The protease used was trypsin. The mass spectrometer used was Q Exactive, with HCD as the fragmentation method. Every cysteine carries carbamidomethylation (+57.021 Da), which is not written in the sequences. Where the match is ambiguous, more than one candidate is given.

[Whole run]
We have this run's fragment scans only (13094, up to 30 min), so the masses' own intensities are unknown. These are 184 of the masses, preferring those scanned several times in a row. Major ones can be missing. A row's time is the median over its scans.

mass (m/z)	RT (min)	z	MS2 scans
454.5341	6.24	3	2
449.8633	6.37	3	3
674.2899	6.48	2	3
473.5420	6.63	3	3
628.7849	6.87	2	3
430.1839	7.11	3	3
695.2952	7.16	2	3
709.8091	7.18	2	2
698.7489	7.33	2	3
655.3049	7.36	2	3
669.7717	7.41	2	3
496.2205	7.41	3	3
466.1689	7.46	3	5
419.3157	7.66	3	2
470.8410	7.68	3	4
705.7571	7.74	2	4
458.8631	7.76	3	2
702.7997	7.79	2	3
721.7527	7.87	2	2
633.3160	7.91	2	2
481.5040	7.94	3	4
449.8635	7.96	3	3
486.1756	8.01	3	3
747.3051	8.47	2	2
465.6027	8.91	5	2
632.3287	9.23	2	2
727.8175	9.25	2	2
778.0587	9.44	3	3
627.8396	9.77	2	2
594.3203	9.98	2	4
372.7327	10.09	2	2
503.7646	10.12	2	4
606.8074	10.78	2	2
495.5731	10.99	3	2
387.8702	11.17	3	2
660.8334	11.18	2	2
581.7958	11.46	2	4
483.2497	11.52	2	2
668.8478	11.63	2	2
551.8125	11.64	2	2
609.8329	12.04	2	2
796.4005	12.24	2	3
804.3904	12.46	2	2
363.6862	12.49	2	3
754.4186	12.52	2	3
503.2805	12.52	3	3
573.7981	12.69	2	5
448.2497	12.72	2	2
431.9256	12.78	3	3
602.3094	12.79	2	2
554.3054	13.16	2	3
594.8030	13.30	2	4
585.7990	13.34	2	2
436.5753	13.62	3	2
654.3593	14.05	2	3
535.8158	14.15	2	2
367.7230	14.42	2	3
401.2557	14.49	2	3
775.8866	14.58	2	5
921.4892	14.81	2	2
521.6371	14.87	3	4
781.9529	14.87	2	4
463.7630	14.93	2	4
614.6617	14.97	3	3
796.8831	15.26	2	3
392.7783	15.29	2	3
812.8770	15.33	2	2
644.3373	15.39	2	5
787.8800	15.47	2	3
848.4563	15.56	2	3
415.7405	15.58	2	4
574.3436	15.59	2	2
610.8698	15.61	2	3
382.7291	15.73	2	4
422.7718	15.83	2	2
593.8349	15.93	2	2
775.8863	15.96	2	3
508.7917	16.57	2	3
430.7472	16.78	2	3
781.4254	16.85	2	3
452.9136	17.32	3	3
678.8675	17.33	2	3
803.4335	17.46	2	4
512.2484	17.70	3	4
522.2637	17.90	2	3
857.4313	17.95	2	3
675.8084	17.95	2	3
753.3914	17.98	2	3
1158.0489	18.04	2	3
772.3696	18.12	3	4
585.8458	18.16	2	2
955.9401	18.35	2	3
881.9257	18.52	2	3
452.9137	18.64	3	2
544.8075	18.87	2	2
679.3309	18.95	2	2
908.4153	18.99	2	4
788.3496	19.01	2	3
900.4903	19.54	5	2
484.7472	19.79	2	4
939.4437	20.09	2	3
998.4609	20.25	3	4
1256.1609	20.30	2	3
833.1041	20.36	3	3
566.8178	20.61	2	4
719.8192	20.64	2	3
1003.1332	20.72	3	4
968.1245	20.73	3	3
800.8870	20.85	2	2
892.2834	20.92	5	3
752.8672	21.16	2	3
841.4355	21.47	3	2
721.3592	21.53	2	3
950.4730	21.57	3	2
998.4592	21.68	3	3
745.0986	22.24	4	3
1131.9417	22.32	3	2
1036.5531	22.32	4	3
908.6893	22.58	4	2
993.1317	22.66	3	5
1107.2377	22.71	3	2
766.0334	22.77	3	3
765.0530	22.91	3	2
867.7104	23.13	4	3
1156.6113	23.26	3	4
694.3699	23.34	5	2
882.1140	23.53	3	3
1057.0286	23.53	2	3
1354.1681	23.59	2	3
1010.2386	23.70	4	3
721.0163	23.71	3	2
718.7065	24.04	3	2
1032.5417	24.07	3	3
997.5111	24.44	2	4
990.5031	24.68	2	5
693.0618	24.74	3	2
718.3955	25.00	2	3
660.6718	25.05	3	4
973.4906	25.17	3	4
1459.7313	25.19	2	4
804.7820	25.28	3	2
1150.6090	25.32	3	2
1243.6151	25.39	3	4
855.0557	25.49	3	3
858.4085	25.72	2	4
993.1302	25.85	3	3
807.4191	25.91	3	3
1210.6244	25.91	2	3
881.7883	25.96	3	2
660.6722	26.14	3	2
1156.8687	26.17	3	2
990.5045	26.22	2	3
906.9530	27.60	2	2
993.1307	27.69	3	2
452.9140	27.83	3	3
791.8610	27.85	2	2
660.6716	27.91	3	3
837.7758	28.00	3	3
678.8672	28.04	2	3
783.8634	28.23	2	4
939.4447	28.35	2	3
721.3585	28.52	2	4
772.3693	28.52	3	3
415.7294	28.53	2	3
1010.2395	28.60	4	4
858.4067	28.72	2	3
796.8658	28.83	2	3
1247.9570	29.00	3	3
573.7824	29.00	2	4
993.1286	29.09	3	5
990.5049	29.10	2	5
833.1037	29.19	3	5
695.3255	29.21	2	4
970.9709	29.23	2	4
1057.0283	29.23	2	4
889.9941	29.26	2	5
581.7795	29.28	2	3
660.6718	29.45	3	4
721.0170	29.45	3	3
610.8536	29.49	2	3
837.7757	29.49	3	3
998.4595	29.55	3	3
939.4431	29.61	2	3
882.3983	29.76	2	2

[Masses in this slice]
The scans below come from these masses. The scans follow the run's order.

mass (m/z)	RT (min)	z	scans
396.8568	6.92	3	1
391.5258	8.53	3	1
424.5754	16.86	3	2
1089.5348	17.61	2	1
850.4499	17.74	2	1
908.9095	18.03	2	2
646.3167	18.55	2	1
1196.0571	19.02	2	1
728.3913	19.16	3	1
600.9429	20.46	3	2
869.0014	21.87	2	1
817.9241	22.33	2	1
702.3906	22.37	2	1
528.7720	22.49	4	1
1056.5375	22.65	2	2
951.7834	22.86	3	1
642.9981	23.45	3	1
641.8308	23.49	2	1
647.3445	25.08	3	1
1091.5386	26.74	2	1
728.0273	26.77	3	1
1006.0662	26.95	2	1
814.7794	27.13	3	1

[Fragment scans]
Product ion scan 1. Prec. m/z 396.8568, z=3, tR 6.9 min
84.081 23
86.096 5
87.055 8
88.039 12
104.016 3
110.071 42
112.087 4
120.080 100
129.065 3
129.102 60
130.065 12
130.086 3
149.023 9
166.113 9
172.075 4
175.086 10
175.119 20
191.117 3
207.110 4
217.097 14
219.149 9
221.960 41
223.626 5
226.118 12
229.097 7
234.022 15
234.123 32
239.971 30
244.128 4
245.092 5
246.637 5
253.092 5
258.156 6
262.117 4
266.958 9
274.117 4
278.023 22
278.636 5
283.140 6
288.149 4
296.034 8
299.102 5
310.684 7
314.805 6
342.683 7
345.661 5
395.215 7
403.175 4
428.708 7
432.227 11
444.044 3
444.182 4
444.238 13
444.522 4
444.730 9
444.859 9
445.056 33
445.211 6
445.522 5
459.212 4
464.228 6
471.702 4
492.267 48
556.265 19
Assignments: 175.12 y1 +R, 459.21 y3 +HM(+15.99), 556.27 y4 +P, 278.64 y4++, 342.68 y5++ +K, 428.71 y7++ +GD, 464.23 y8++ +A, 262.12 b2 +NF, 258.16 y2-CH4SO, 395.22 y3-CH4SO, 492.27 y4-CH4SO, 246.64 y4-CH4SO++, 310.68 y5-CH4SO++, 432.23 y8-CH4SO++, 245.09 b2-NH3, 87.06 a1, 234.12 a2, 84.08 imm K-NH3, 88.04 imm D, 110.07 imm H, 112.09 imm R-NH3, 120.08 imm F
Putative IDs:
1. NFAGDKPHM(+15.99)R: near certain

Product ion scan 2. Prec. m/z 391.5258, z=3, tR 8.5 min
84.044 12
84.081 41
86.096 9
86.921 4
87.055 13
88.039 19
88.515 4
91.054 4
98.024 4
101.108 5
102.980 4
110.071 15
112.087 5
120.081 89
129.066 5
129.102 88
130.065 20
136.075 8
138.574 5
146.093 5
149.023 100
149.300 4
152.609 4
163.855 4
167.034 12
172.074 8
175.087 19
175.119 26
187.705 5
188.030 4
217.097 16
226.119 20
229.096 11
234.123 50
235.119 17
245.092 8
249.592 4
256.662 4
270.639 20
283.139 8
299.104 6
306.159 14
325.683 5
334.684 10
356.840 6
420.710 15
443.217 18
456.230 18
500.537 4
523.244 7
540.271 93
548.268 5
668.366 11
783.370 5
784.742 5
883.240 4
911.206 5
Against scan 1, the neutral mass is about 15.99 Da lighter. Shared peaks include scan 1's y1. Moved by the same mass, divided by the ion's charge: scan 1's y3 to 443.22, y4 to 540.27, y4++ to 270.64, y5++ to 334.68, y7++ to 420.71.
Assignments: 175.12 y1 +R, 306.16 y2 +M, 443.22 y3 +H, 540.27 y4 +P, 270.64 y4++, 668.37 y5 +K, 334.68 y5++, 420.71 y7++ +GD, 456.23 y8++ +A, 523.24 y4-NH3, 245.09 b2-NH3, 87.06 a1, 234.12 a2, 129.07 int. AG, 235.12 int. PH, 84.08 imm K-NH3, 88.04 imm D, 101.11 imm K, 110.07 imm H, 112.09 imm R-NH3, 120.08 imm F
Putative IDs:
1. NFAGDKPHMR: near certain

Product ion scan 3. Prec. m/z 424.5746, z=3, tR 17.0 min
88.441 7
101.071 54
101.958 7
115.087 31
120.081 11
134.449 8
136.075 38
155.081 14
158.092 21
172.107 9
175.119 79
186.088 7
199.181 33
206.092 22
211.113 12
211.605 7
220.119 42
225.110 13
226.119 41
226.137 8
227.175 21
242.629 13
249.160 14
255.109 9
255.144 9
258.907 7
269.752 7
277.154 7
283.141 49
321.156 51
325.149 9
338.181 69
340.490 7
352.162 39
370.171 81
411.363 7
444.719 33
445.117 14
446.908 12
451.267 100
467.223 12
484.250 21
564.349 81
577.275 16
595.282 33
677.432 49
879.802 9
Assignments: 175.12 y1 +R, 338.18 y2 +Y, 451.27 y3 +I, 226.14 y3++, 564.35 y4 +L, 677.43 y5 +L, 155.08 b2 +PG, 283.14 b3 +Q, 370.17 b4 +S, 467.22 b5 +P, 595.28 b6 +Q, 158.09 y1-NH3, 321.16 y2-NH3, 352.16 b4-H2O, 577.28 b6-H2O, 255.14 a3, 186.09 int. GQ, 199.18 int. LL-CO, 226.12 int. PQ, 227.18 int. LL, 249.16 int. IY-CO, 277.15 int. IY, 101.07 imm Q, 136.08 imm Y
Putative IDs:
1. PGQSPQLLIYR: near certain

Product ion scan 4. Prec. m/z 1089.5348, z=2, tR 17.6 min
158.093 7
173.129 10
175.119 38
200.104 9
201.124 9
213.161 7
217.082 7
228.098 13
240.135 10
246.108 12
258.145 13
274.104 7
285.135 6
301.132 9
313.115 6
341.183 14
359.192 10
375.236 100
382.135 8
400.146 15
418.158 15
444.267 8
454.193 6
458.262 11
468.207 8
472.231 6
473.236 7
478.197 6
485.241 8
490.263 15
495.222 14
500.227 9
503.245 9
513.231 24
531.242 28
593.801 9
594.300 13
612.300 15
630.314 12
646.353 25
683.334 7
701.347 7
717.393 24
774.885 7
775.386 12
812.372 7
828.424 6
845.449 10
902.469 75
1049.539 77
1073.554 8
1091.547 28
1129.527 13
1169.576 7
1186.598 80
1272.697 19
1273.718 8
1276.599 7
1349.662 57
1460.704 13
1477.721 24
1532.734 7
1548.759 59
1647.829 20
Assignments: 175.12 y1 +R, 375.24 y3 +SL, 490.26 y4 +D, 646.35 y6 +GV, 717.39 y7 +A, 845.45 y8 +Q, 902.47 y9 +G, 1049.54 y10 +F, 1186.60 y11 +H, 593.80 y11++, 1349.66 y12 +Y, 1477.72 y13 +Q, 1548.76 y14 +A, 774.89 y14++, 1647.83 y15 +V, 274.10 b3 +GDT, 418.16 b5 +GS, 531.24 b6 +L, 630.31 b7 +V, 701.35 b8 +A, 1129.53 b11 +QYH, 1276.60 b12 +F, 158.09 y1-NH3, 473.24 y4-NH3, 828.42 y8-NH3, 1169.58 y11-NH3, 1460.70 y13-NH3, 313.12 b4-H2O, 400.15 b5-H2O, 513.23 b6-H2O, 612.30 b7-H2O, 683.33 b8-H2O, 246.11 a3, 503.25 a6, 173.13 int. SL-CO, 200.10 int. AQ, 201.12 int. SL, 213.16 int. LV, 217.08 int. DT, 240.14 int. GSL-H2O, 258.15 int. GSL, 285.14 int. HF, 301.13 int. YH, 359.19 int. TGSL, 500.23 int. AQYH, 594.30 y11++ M+1, 775.39 y14++ M+1
Putative IDs:
1. GDTGSLVAQYHFGQAGVDSLR: near certain

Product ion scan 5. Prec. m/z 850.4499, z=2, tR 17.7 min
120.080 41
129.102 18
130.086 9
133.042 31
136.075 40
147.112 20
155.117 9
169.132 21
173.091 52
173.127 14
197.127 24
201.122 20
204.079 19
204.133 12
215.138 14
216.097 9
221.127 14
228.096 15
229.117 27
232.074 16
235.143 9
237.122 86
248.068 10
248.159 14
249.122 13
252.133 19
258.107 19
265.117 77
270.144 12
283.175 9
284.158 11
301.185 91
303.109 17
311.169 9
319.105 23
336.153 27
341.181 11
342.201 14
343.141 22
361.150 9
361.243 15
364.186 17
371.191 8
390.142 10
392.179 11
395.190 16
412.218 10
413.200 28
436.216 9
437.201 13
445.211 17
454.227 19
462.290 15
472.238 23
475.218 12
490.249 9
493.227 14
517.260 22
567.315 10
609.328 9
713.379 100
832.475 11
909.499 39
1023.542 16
Assignments: 147.11 y1 +K, 204.13 y2 +G, 301.19 y3 +P, 517.26 y5 +SE, 713.38 y7 +PV, 909.50 y9 +PV, 1023.54 y10 +N, 265.12 b2 +TY, 364.19 b3 +V, 493.23 b4 +E, 129.10 y1-H2O, 130.09 y1-NH3, 283.18 y3-H2O, 284.16 y3-NH3, 412.22 y4-H2O, 413.20 y4-NH3, 475.22 b4-H2O, 237.12 a2, 169.13 int. PV-CO, 197.13 int. PV, 201.12 int. VE-CO, 229.12 int. VE, 311.17 int. NPV, 342.20 int. VEL, 392.18 int. YVE, 136.08 imm Y
Putative IDs:
1. TYVELANPVPVSEPGK: near certain

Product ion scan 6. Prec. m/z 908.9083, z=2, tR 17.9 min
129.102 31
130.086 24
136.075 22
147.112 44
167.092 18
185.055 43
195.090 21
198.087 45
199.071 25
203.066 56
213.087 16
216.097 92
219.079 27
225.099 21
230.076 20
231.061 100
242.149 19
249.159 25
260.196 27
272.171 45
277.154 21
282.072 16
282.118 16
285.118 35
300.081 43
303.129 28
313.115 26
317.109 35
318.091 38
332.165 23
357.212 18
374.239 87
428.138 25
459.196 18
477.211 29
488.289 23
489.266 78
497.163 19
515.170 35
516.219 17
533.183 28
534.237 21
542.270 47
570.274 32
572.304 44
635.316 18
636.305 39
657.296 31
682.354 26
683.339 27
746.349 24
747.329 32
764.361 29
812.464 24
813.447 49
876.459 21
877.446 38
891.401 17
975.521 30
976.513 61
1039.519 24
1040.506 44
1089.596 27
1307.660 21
Assignments: 147.11 y1 +K, 260.20 y2 +L, 374.24 y3 +N, 635.32 y5 +M(+15.99)N, 876.46 y7 +LQ, 1039.52 y8 +Y, 231.06 b2 +DD, 318.09 b3 +S, 129.10 y1-H2O, 130.09 y1-NH3, 357.21 y3-NH3, 746.35 y6-NH3, 812.46 y7-CH4SO, 975.52 y8-CH4SO, 300.08 b3-H2O, 203.07 a2, 332.17 int. SML, 136.08 imm Y
Putative IDs:
1. DDSESMLYLQM(+15.99)NNLK: near certain

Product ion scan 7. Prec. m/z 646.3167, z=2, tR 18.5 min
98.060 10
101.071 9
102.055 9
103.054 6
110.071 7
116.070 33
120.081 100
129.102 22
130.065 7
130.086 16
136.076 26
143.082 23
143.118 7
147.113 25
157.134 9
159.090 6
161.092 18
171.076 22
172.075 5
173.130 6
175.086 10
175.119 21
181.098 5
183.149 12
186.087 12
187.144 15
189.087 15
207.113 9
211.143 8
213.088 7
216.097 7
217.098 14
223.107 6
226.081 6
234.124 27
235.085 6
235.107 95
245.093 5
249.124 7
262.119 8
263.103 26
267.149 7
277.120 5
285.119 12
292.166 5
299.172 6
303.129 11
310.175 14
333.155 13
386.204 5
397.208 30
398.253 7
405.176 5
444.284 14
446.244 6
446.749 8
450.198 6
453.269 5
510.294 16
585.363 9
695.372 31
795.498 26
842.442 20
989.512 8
Assignments: 147.11 y1 +K, 310.18 y2 +Y, 397.21 y3 +S, 510.29 y4 +L, 695.37 y6 +GQ, 842.44 y7 +F, 989.51 y8 +F, 189.09 b2 +ST, 303.13 b3 +N, 450.20 b4 +F, 129.10 y1-H2O, 130.09 y1-NH3, 292.17 y2-H2O, 171.08 b2-H2O, 285.12 b3-H2O, 161.09 a2, 299.17 int. GQL, 333.16 int. FGQ, 386.20 int. GQLS, 101.07 imm Q, 120.08 imm F, 136.08 imm Y
Putative IDs:
1. STNFFGQLSYK: near certain

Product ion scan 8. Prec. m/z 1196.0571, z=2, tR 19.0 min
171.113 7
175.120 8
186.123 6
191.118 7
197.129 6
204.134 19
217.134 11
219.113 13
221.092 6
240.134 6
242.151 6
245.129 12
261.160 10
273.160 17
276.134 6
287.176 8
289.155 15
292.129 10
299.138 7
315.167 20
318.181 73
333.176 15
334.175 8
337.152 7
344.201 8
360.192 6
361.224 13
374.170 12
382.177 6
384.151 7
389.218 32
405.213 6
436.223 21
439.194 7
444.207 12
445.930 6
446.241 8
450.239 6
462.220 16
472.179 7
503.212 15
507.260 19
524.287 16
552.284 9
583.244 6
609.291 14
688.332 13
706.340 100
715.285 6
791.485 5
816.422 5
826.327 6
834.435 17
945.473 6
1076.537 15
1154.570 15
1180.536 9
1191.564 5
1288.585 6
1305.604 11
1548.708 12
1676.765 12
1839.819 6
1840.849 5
Assignments: 204.13 y2 +GK, 333.18 y3 +E, 462.22 y4 +E, 609.29 y5 +F, 706.34 y6 +P, 834.44 y7 +K, 1076.54 y9 +NQ, 1191.56 y10 +D, 1305.60 y11 +N, 1548.71 y13 +GW, 1676.77 y15 +GA, 1839.82 y16 +Y, 171.11 b2 +GL, 318.18 b3 +F, 389.22 b4 +A, 552.28 b5 +Y, 186.12 y2-H2O, 315.17 y3-H2O, 444.21 y4-H2O, 688.33 y6-H2O, 816.42 y7-H2O, 945.47 y8-NH3, 1288.59 y11-NH3, 361.22 a4, 524.29 a5, 191.12 int. FA-CO, 217.13 int. PF-CO, 219.11 int. FA, 221.09 int. YG, 245.13 int. PF, 261.16 int. LF, 292.13 int. YGA, 374.17 int. PFE, 382.18 int. FAY, 472.18 int. NDNQ, 503.21 int. PFEE
Putative IDs:
1. GLFAYYGAGWNDNQKPFEEGK: near certain

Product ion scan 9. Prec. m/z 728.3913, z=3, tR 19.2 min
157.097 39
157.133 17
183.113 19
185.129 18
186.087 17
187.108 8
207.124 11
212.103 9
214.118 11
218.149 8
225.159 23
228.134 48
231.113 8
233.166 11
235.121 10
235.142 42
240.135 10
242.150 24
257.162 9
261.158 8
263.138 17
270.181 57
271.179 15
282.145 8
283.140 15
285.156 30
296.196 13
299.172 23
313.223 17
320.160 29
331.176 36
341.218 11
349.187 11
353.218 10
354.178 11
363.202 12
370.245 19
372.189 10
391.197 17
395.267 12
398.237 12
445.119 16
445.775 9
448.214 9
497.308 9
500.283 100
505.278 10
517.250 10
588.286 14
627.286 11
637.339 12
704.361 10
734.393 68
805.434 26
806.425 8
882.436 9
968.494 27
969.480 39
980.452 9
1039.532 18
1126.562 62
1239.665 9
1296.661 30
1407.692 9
Assignments: 218.15 y2 +AK, 500.28 y5 +PNA, 637.34 y6 +H, 734.39 y7 +P, 805.43 y8 +A, 968.49 y9 +Y, 1039.53 y10 +A, 1126.56 y11 +S, 1296.66 y13 +GI, 157.10 b2 +GV, 270.18 b3 +L, 341.22 b4 +A, 398.24 b5 +G, 497.31 b6 +V, 1407.69 y14-NH3, 313.22 a4, 370.25 a5, 157.13 int. LA-CO, 185.13 int. LA, 186.09 int. QG, 212.10 int. PN, 228.13 int. VQ, 235.14 int. VY-CO, 242.15 int. LAG, 263.14 int. VY, 283.14 int. PNA, 285.16 int. VQG, 299.17 int. QGI, 320.16 int. GVY, 354.18 int. PNAA, 391.20 int. YVQ, 517.25 int. PHPNA, 588.29 int. PHPNAA
Putative IDs:
1. GVLAGVYVQGISAYAPHPNAAK: near certain

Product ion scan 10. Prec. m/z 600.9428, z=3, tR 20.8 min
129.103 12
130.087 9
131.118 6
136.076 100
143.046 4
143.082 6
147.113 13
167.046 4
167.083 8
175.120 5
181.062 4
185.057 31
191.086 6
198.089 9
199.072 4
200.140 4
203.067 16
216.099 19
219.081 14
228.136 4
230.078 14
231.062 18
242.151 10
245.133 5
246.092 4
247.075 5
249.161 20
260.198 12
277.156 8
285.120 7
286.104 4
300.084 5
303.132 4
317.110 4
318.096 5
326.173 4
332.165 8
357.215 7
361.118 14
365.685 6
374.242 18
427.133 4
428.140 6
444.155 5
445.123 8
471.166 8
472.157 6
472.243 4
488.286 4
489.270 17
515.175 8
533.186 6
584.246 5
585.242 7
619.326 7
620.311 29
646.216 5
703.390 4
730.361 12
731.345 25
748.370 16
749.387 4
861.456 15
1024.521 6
Relative to scan 6, the neutral mass is about 16.00 Da lighter. Recurring here: that scan's b2, b3, y1, y2 and y3. Moved by the same mass: that scan's y5 to 619.33.
Assignments: 147.11 y1 +K, 260.20 y2 +L, 374.24 y3 +N, 488.29 y4 +N, 619.33 y5 +M, 231.06 b2 +DD, 318.10 b3 +S, 129.10 y1-H2O, 130.09 y1-NH3, 357.22 y3-NH3, 730.36 y6-NH3, 365.69 y6-NH3++, 300.08 b3-H2O, 203.07 a2, 332.17 int. SML, 136.08 imm Y
Putative IDs:
1. DDSESMLYLQMNNLK: near certain

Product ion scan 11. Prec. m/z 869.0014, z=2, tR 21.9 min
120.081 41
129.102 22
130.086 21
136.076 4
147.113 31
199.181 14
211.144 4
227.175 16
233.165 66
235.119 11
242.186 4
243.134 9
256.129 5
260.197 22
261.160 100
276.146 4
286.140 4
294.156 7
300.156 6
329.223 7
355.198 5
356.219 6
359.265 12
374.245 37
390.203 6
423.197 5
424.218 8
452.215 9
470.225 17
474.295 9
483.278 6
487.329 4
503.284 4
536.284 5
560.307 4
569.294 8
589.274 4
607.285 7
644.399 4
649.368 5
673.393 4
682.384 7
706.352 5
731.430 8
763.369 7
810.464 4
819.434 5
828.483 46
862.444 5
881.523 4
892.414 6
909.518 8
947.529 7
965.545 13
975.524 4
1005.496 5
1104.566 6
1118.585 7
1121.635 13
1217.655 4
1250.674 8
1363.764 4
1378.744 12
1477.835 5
Assignments: 147.11 y1 +K, 260.20 y2 +L, 359.27 y3 +V, 474.30 y4 +D, 644.40 y6 +AV, 731.43 y7 +S, 828.48 y8 +P, 965.55 y9 +H, 483.28 y9++, 1121.64 y11 +GV, 1250.67 y12 +E, 1363.76 y13 +L, 682.38 y13++, 261.16 b2 +FL, 374.25 b3 +L, 487.33 b4 +L, 673.39 b6 +EG, 909.52 b8 +VH, 1378.74 b13, 129.10 y1-H2O, 130.09 y1-NH3, 242.19 y2-H2O, 947.53 y9-H2O, 233.17 a2, 881.52 a8, 199.18 int. LL-CO, 227.18 int. LL, 235.12 int. HP, 243.13 int. LE, 256.13 int. PSA, 286.14 int. EGV, 294.16 int. GVH, 300.16 int. LEG, 355.20 int. PSAV, 356.22 int. LLE, 423.20 int. EGVH, 470.23 int. PSAVD, 569.29 int. PSAVDV, 120.08 imm F
Putative IDs:
1. FLLLEGVHPSAVDVLK: near certain

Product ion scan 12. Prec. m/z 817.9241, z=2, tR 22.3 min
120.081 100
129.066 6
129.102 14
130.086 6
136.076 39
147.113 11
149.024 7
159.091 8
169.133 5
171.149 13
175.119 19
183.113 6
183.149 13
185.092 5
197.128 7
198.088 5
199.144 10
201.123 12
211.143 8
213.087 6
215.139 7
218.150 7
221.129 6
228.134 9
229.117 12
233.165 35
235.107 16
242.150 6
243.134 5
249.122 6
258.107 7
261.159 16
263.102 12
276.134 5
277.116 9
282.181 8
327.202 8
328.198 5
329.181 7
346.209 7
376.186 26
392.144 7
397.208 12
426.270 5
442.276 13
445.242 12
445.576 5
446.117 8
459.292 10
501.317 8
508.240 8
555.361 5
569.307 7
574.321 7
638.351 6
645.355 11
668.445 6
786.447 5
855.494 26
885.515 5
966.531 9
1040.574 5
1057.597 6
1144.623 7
Assignments: 147.11 y1 +K, 218.15 y2 +A, 346.21 y3 +Q, 459.29 y4 +L, 574.32 y5 +D, 645.36 y6 +A, 855.49 y8 +PI, 261.16 b2 +FL, 376.19 b3 +D, 129.10 y1-H2O, 130.09 y1-NH3, 201.12 y2-NH3, 328.20 y3-H2O, 329.18 y3-NH3, 966.53 y9-NH3, 233.17 a2, 183.15 int. PI-CO, 211.14 int. PI, 229.12 int. LD, 235.11 int. DF-CO, 242.15 int. LQ, 249.12 int. FE-CO, 258.11 int. EQ, 263.10 int. DF, 277.12 int. FE, 282.18 int. PIA, 392.14 int. DFE, 397.21 int. PIAD, 638.35 int. PIADLQ, 120.08 imm F
Putative IDs:
1. FLDFEQPIADLQAK: near certain

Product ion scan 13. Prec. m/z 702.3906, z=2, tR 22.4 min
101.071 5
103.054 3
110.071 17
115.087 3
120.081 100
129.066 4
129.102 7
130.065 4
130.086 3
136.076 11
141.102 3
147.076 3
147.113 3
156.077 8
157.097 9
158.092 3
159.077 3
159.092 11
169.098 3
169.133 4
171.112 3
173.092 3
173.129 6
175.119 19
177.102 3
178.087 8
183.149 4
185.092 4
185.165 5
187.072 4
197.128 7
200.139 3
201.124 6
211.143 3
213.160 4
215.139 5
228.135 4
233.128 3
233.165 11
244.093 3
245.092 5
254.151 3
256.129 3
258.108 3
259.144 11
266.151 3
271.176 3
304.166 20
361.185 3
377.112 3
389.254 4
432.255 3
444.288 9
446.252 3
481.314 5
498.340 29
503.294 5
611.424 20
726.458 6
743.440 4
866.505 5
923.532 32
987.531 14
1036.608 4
Assignments: 175.12 y1 +R, 498.34 y4 +PLI, 611.42 y5 +I, 726.46 y6 +D, 987.53 y9 +GGM(+15.99), 157.10 b2 +VG, 304.17 b3 +F, 158.09 y1-NH3, 271.18 y2-NH3, 481.31 y4-NH3, 866.51 y8-CH4SO, 923.53 y9-CH4SO, 129.10 a2, 171.11 int. IG, 183.15 int. IP-CO, 211.14 int. IP, 228.14 int. IGG, 377.11 int. GGM(+15.99)D, 120.08 imm F
Putative IDs:
1. VGFIGGM(+15.99)DIPLIR: near certain

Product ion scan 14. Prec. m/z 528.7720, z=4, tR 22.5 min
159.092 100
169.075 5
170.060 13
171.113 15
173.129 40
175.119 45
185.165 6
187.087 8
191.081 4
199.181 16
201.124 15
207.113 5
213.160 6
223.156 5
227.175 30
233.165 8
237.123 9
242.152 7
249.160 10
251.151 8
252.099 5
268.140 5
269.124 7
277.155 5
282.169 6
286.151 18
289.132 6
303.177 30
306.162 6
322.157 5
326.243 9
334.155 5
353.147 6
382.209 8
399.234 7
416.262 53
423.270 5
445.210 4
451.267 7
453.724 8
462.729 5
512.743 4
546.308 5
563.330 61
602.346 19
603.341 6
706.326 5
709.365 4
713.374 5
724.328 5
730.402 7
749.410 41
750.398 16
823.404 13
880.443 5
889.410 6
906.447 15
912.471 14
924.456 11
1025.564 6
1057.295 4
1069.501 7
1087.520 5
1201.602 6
Assignments: 175.12 y1 +R, 303.18 y2 +Q, 416.26 y3 +L, 563.33 y4 +F, 282.17 y4++, 749.41 y5 +W, 912.47 y6 +Y, 1025.56 y7 +L, 201.12 b2 +SL, 451.27 b4 +LH, 709.37 b7 +SNG, 823.40 b8 +N, 924.46 b9 +T, 462.73 b9++, 1087.52 b10 +Y, 286.15 y2-NH3, 399.23 y3-NH3, 546.31 y4-NH3, 906.45 b9-H2O, 453.72 b9-H2O++, 1069.50 b10-H2O, 173.13 a2, 423.27 a4, 199.18 int. LL-CO, 223.16 int. LH-CO, 227.18 int. LL, 242.15 int. LQ, 249.16 int. YL-CO, 251.15 int. LH, 277.16 int. YL, 306.16 int. WF-CO, 334.16 int. WF, 159.09 imm W
Putative IDs:
1. SLLHSNGNTYLYWFLQR: near certain

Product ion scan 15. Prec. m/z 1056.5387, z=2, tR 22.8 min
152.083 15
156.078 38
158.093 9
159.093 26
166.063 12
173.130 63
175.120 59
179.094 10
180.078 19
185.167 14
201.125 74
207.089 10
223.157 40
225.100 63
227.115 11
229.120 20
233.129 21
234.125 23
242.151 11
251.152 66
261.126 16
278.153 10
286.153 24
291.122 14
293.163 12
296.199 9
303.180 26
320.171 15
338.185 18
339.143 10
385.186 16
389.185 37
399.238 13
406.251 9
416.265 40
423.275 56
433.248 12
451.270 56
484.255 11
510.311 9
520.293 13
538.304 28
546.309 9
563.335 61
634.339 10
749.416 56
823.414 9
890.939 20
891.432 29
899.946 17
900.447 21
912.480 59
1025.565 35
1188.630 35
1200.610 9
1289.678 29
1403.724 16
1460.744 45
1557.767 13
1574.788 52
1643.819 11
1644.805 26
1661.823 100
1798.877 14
Same neutral mass as scan 14, at another charge and at about the same time. Recurring here: that scan's b8, y1, y2, y3, y4, y5, y6 and y7.
Assignments: 175.12 y1 +R, 303.18 y2 +Q, 416.27 y3 +L, 563.34 y4 +F, 749.42 y5 +W, 912.48 y6 +Y, 1025.57 y7 +L, 1188.63 y8 +Y, 1289.68 y9 +T, 1403.72 y10 +N, 1460.74 y11 +G, 1574.79 y12 +N, 1661.82 y13 +S, 1798.88 y14 +H, 899.95 y14++, 201.13 b2 +SL, 451.27 b4 +LH, 538.30 b5 +S, 823.41 b8 +NGN, 1200.61 b11 +TYL, 158.09 y1-NH3, 286.15 y2-NH3, 399.24 y3-NH3, 546.31 y4-NH3, 1557.77 y12-NH3, 1643.82 y13-H2O, 1644.81 y13-NH3, 890.94 y14-H2O++, 891.43 y14-NH3++, 296.20 b3-H2O, 520.29 b5-H2O, 634.34 b6-H2O, 173.13 a2, 423.28 a4, 510.31 a5, 207.09 int. HS-H2O, 223.16 int. LH-CO, 225.10 int. HS, 242.15 int. LQ, 251.15 int. LH, 338.19 int. LHS, 339.14 int. HSN, 159.09 imm W, 900.45 y14++ M+1
Putative IDs:
1. SLLHSNGNTYLYWFLQR: near certain

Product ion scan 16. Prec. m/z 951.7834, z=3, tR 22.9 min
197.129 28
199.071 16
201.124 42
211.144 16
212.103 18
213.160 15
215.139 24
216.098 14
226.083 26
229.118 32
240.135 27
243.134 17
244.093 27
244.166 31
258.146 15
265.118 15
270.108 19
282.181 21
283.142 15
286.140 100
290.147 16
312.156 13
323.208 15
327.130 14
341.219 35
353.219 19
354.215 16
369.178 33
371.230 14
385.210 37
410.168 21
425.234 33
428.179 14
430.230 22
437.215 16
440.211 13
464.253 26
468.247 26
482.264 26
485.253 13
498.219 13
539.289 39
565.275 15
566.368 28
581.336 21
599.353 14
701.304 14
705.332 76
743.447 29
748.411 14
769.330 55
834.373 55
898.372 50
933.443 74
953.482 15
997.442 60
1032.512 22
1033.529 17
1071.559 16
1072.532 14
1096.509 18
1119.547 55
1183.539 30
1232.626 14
Assignments: 290.15 y2 +DR, 437.22 y3 +F, 565.28 y4 +Q, 283.14 y4++, 769.33 y6 +GM(+15.99), 898.37 y7 +E, 997.44 y8 +V, 1096.51 y9 +V, 1183.54 y10 +S, 286.14 b3 +EGV, 705.33 y6-CH4SO, 834.37 y7-CH4SO, 933.44 y8-CH4SO, 1032.51 y9-CH4SO, 1119.55 y10-CH4SO, 1232.63 y11-CH4SO, 482.26 b5-H2O, 581.34 b6-H2O, 258.15 a3, 216.10 int. GTG, 371.23 int. GVIT, 385.21 int. VVEG
Putative IDs:
1. EGVITVEEGTGLENELSVVEGM(+15.99)QFDR: very likely

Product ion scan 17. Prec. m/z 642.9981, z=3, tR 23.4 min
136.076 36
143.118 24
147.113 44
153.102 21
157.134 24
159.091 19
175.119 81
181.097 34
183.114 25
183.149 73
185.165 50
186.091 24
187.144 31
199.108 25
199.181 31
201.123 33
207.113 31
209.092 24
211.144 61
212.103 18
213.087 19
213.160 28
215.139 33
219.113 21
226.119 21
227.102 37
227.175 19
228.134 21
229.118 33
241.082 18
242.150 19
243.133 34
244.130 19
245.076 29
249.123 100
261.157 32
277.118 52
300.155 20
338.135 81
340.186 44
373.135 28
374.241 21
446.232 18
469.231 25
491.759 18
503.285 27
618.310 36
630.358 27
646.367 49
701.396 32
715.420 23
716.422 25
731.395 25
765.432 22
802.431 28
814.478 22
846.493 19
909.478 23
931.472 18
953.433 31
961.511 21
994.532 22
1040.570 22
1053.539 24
Assignments: -
Putative IDs: unknown

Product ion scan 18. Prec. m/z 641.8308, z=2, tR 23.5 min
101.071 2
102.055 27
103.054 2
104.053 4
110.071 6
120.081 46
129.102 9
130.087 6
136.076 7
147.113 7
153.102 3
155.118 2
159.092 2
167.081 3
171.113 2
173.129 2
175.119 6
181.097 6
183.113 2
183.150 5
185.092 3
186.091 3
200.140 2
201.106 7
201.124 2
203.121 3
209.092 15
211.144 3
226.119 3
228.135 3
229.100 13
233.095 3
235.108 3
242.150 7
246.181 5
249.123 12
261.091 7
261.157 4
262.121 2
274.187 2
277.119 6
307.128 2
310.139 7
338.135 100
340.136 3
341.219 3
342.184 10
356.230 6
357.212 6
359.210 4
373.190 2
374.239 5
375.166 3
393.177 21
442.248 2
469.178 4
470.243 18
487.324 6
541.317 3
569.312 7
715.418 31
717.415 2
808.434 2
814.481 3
Assignments: 147.11 y1 +K, 246.18 y2 +V, 374.24 y3 +Q, 487.32 y4 +L, 715.42 y6 +PM, 814.48 y7 +V, 209.09 b2 +(-17.03)-QP, 338.14 b3 +E, 469.18 b4 +M, 129.10 y1-H2O, 130.09 y1-NH3, 356.23 y3-H2O, 357.21 y3-NH3, 181.10 a2, 310.14 a3, 200.14 int. QV-CO, 201.11 int. PM-CO, 228.14 int. QV, 229.10 int. PM, 233.10 int. EM-CO, 242.15 int. LQ, 261.09 int. EM, 341.22 int. LQV, 342.18 int. PML, 373.19 int. MLQ, 470.24 int. PMLQ, 569.31 int. PMLQV, 101.07 imm Q, 102.06 imm E, 104.05 imm M
Putative IDs:
1. (-17.03)-QPEMVPMLQVK: near certain

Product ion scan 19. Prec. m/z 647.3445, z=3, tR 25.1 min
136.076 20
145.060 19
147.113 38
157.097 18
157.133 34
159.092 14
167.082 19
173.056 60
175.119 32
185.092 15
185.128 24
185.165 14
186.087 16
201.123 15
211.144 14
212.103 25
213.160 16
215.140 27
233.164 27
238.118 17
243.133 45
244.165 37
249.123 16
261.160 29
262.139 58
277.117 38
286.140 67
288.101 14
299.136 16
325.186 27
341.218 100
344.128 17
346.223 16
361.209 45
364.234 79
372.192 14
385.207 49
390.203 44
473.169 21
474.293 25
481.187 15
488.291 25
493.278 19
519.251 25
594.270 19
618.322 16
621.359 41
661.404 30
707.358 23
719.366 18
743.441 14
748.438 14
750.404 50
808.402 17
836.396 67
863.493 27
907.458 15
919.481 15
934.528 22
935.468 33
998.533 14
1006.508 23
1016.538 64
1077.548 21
Assignments: 147.11 y1 +K, 262.14 y2 +D, 361.21 y3 +V, 474.29 y4 +L, 621.36 y5 +F, 750.40 y6 +E, 863.49 y7 +I, 934.53 y8 +A, 364.23 b3 +LLH, 707.36 b6 +PMD, 836.40 b7 +E, 935.47 b8 +V, 1006.51 b9 +A, 1077.55 b10 +A, 346.22 b3-H2O, 808.40 a7, 344.13 int. PMD, 372.19 int. IEF-H2O, 385.21 int. AAIE, 390.20 int. IEF, 473.17 int. PMDE, 481.19 int. HPMD
Putative IDs:
1. LLHPMDEVAAIEFLVDK: near certain

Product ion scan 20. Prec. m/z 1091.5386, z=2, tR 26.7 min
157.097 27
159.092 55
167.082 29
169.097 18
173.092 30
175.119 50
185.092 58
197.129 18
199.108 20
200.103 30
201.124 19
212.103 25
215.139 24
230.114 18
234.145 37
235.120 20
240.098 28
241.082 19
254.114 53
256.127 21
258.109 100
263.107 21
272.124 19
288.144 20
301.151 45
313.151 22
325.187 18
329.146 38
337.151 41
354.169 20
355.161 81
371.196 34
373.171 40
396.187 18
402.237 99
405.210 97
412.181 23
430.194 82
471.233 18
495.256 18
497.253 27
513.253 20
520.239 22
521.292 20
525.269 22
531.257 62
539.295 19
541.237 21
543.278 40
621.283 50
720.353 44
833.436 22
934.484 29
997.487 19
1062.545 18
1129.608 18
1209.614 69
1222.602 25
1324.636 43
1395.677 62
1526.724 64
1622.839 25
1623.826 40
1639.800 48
Assignments: 175.12 y1 +R, 405.21 y3 +TE, 520.24 y4 +D, 621.28 y5 +T, 720.35 y6 +V, 833.44 y7 +L, 934.48 y8 +T, 1062.55 y9 +Q, 1209.61 y10 +F, 1324.64 y11 +D, 1395.68 y12 +A, 1526.72 y13 +M, 1639.80 y14 +L, 173.09 b2 +TA, 301.15 b3 +Q, 430.19 b4 +E, 543.28 b5 +I, 412.18 b4-H2O, 525.27 b5-H2O, 329.15 int. AQE
Putative IDs:
1. TAQEILMADFQTLVTDTER: near certain

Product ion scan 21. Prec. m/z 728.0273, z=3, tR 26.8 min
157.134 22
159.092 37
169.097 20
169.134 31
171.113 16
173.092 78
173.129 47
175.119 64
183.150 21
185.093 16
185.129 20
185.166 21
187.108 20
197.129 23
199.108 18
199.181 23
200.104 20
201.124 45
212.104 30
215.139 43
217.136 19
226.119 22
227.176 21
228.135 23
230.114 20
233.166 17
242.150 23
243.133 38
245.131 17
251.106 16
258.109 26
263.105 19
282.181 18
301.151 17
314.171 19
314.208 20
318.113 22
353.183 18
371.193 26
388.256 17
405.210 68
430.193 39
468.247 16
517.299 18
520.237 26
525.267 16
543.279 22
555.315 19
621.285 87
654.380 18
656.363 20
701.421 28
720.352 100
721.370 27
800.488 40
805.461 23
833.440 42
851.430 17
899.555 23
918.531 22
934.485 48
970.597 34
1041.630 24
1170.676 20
The same neutral mass as scan 20, in a different charge state and at about the same time. Shared peaks include scan 20's b5, y1, y3, y4, y5, y6, y7 and y8.
Assignments: 175.12 y1 +R, 405.21 y3 +TE, 520.24 y4 +D, 621.29 y5 +T, 720.35 y6 +V, 833.44 y7 +L, 934.49 y8 +T, 173.09 b2 +TA, 301.15 b3 +Q, 430.19 b4 +E, 543.28 b5 +I, 656.36 b6 +L, 525.27 b5-H2O, 314.21 int. TLV, 318.11 int. MAD, 353.18 int. QEI-H2O, 371.19 int. QEI
Putative IDs:
1. TAQEILMADFQTLVTDTER: near certain

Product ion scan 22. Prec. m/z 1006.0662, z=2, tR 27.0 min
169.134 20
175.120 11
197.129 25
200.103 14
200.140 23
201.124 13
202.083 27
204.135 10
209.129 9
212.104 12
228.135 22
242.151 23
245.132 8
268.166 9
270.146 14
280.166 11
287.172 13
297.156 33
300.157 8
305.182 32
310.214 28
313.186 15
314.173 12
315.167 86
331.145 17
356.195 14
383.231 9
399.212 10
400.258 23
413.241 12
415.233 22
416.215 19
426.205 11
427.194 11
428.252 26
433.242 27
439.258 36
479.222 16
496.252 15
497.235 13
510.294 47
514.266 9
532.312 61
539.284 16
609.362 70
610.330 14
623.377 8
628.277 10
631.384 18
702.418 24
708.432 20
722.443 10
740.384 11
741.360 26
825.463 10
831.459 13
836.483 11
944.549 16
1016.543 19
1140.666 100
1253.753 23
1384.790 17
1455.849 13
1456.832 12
Assignments: 204.14 y2 +GK, 305.18 y3 +T, 433.24 y4 +Q, 532.31 y5 +V, 631.38 y6 +V, 702.42 y7 +A, 831.46 y8 +E, 944.55 y9 +L, 1140.67 y11 +PV, 1253.75 y12 +L, 1384.79 y13 +M, 201.12 b2 +LS, 315.17 b3 +N, 428.25 b4 +L, 415.23 y4-H2O, 416.22 y4-NH3, 297.16 b3-H2O, 539.28 b5-NH3, 740.38 b7-H2O, 741.36 b7-NH3, 287.17 a3, 400.26 a4, 169.13 int. PV-CO, 197.13 int. PV, 200.10 int. QA, 200.14 int. NL-CO, 202.08 int. SN, 228.14 int. NL, 242.15 int. LQ, 245.13 int. ML, 300.16 int. EAV, 310.21 int. LPV, 313.19 int. LQA, 314.17 int. LEA, 331.15 int. QAM, 356.20 int. NLQ, 413.24 int. VLEA, 439.26 int. PVLE, 510.29 int. PVLEA, 609.36 int. PVLEAV
Putative IDs:
1. LSNLQAMLPVLEAVVQTGK: near certain

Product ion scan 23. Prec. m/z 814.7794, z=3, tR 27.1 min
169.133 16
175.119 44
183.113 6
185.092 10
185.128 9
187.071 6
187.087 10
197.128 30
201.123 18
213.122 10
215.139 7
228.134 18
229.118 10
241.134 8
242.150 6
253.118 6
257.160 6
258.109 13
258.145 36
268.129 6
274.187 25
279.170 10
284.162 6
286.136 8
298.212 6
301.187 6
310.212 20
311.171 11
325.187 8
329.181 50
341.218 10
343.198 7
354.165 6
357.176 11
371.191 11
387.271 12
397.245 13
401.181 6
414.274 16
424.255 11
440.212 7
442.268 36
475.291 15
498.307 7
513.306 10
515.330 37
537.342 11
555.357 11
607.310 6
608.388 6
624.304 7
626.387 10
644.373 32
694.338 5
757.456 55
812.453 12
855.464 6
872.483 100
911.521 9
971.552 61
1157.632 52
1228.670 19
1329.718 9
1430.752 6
Assignments: 175.12 y1 +R, 274.19 y2 +V, 387.27 y3 +I, 515.33 y4 +Q, 644.37 y5 +E, 757.46 y6 +L, 872.48 y7 +D, 971.55 y8 +V, 1157.63 y9 +W, 1228.67 y10 +A, 1329.72 y11 +T, 1430.75 y12 +T, 258.15 b3 +TGV, 329.18 b4 +A, 442.27 b5 +I, 626.39 b7 +IA, 812.45 b9 +GE, 911.52 b10 +V, 257.16 y2-NH3, 498.31 y4-NH3, 855.46 y7-NH3, 311.17 b4-H2O, 424.26 b5-H2O, 537.34 b6-H2O, 301.19 a4, 414.27 a5, 183.11 int. VT-H2O, 185.13 int. AI, 187.07 int. GE, 201.12 int. VT, 228.13 int. GVA, 229.12 int. EV, 242.15 int. QI, 258.11 int. EQ, 298.21 int. AII, 341.22 int. QIV, 357.18 int. AGEV, 371.19 int. LEQ, 401.18 int. WVD
Putative IDs:
1. TGVAIIAGEVTTTAWVDLEQIVR: near certain

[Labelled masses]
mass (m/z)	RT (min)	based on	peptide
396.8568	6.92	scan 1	NFAGDKPHM(+15.99)R
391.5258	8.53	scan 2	NFAGDKPHMR
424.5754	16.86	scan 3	PGQSPQLLIYR
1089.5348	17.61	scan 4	GDTGSLVAQYHFGQAGVDSLR
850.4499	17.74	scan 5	TYVELANPVPVSEPGK
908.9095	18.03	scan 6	DDSESMLYLQM(+15.99)NNLK
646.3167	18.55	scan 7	STNFFGQLSYK
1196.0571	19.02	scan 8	GLFAYYGAGWNDNQKPFEEGK
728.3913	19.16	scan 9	GVLAGVYVQGISAYAPHPNAAK
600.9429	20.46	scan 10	DDSESMLYLQMNNLK
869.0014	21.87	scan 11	FLLLEGVHPSAVDVLK
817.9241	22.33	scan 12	FLDFEQPIADLQAK
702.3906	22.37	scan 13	VGFIGGM(+15.99)DIPLIR
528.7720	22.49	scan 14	SLLHSNGNTYLYWFLQR
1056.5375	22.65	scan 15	SLLHSNGNTYLYWFLQR
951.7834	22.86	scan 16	EGVITVEEGTGLENELSVVEGM(+15.99)QFDR
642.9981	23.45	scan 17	unknown
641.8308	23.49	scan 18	(-17.03)-QPEMVPMLQVK
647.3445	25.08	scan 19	LLHPMDEVAAIEFLVDK
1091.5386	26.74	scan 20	TAQEILMADFQTLVTDTER
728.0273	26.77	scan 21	TAQEILMADFQTLVTDTER
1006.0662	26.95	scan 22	LSNLQAMLPVLEAVVQTGK
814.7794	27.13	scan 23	TGVAIIAGEVTTTAWVDLEQIVR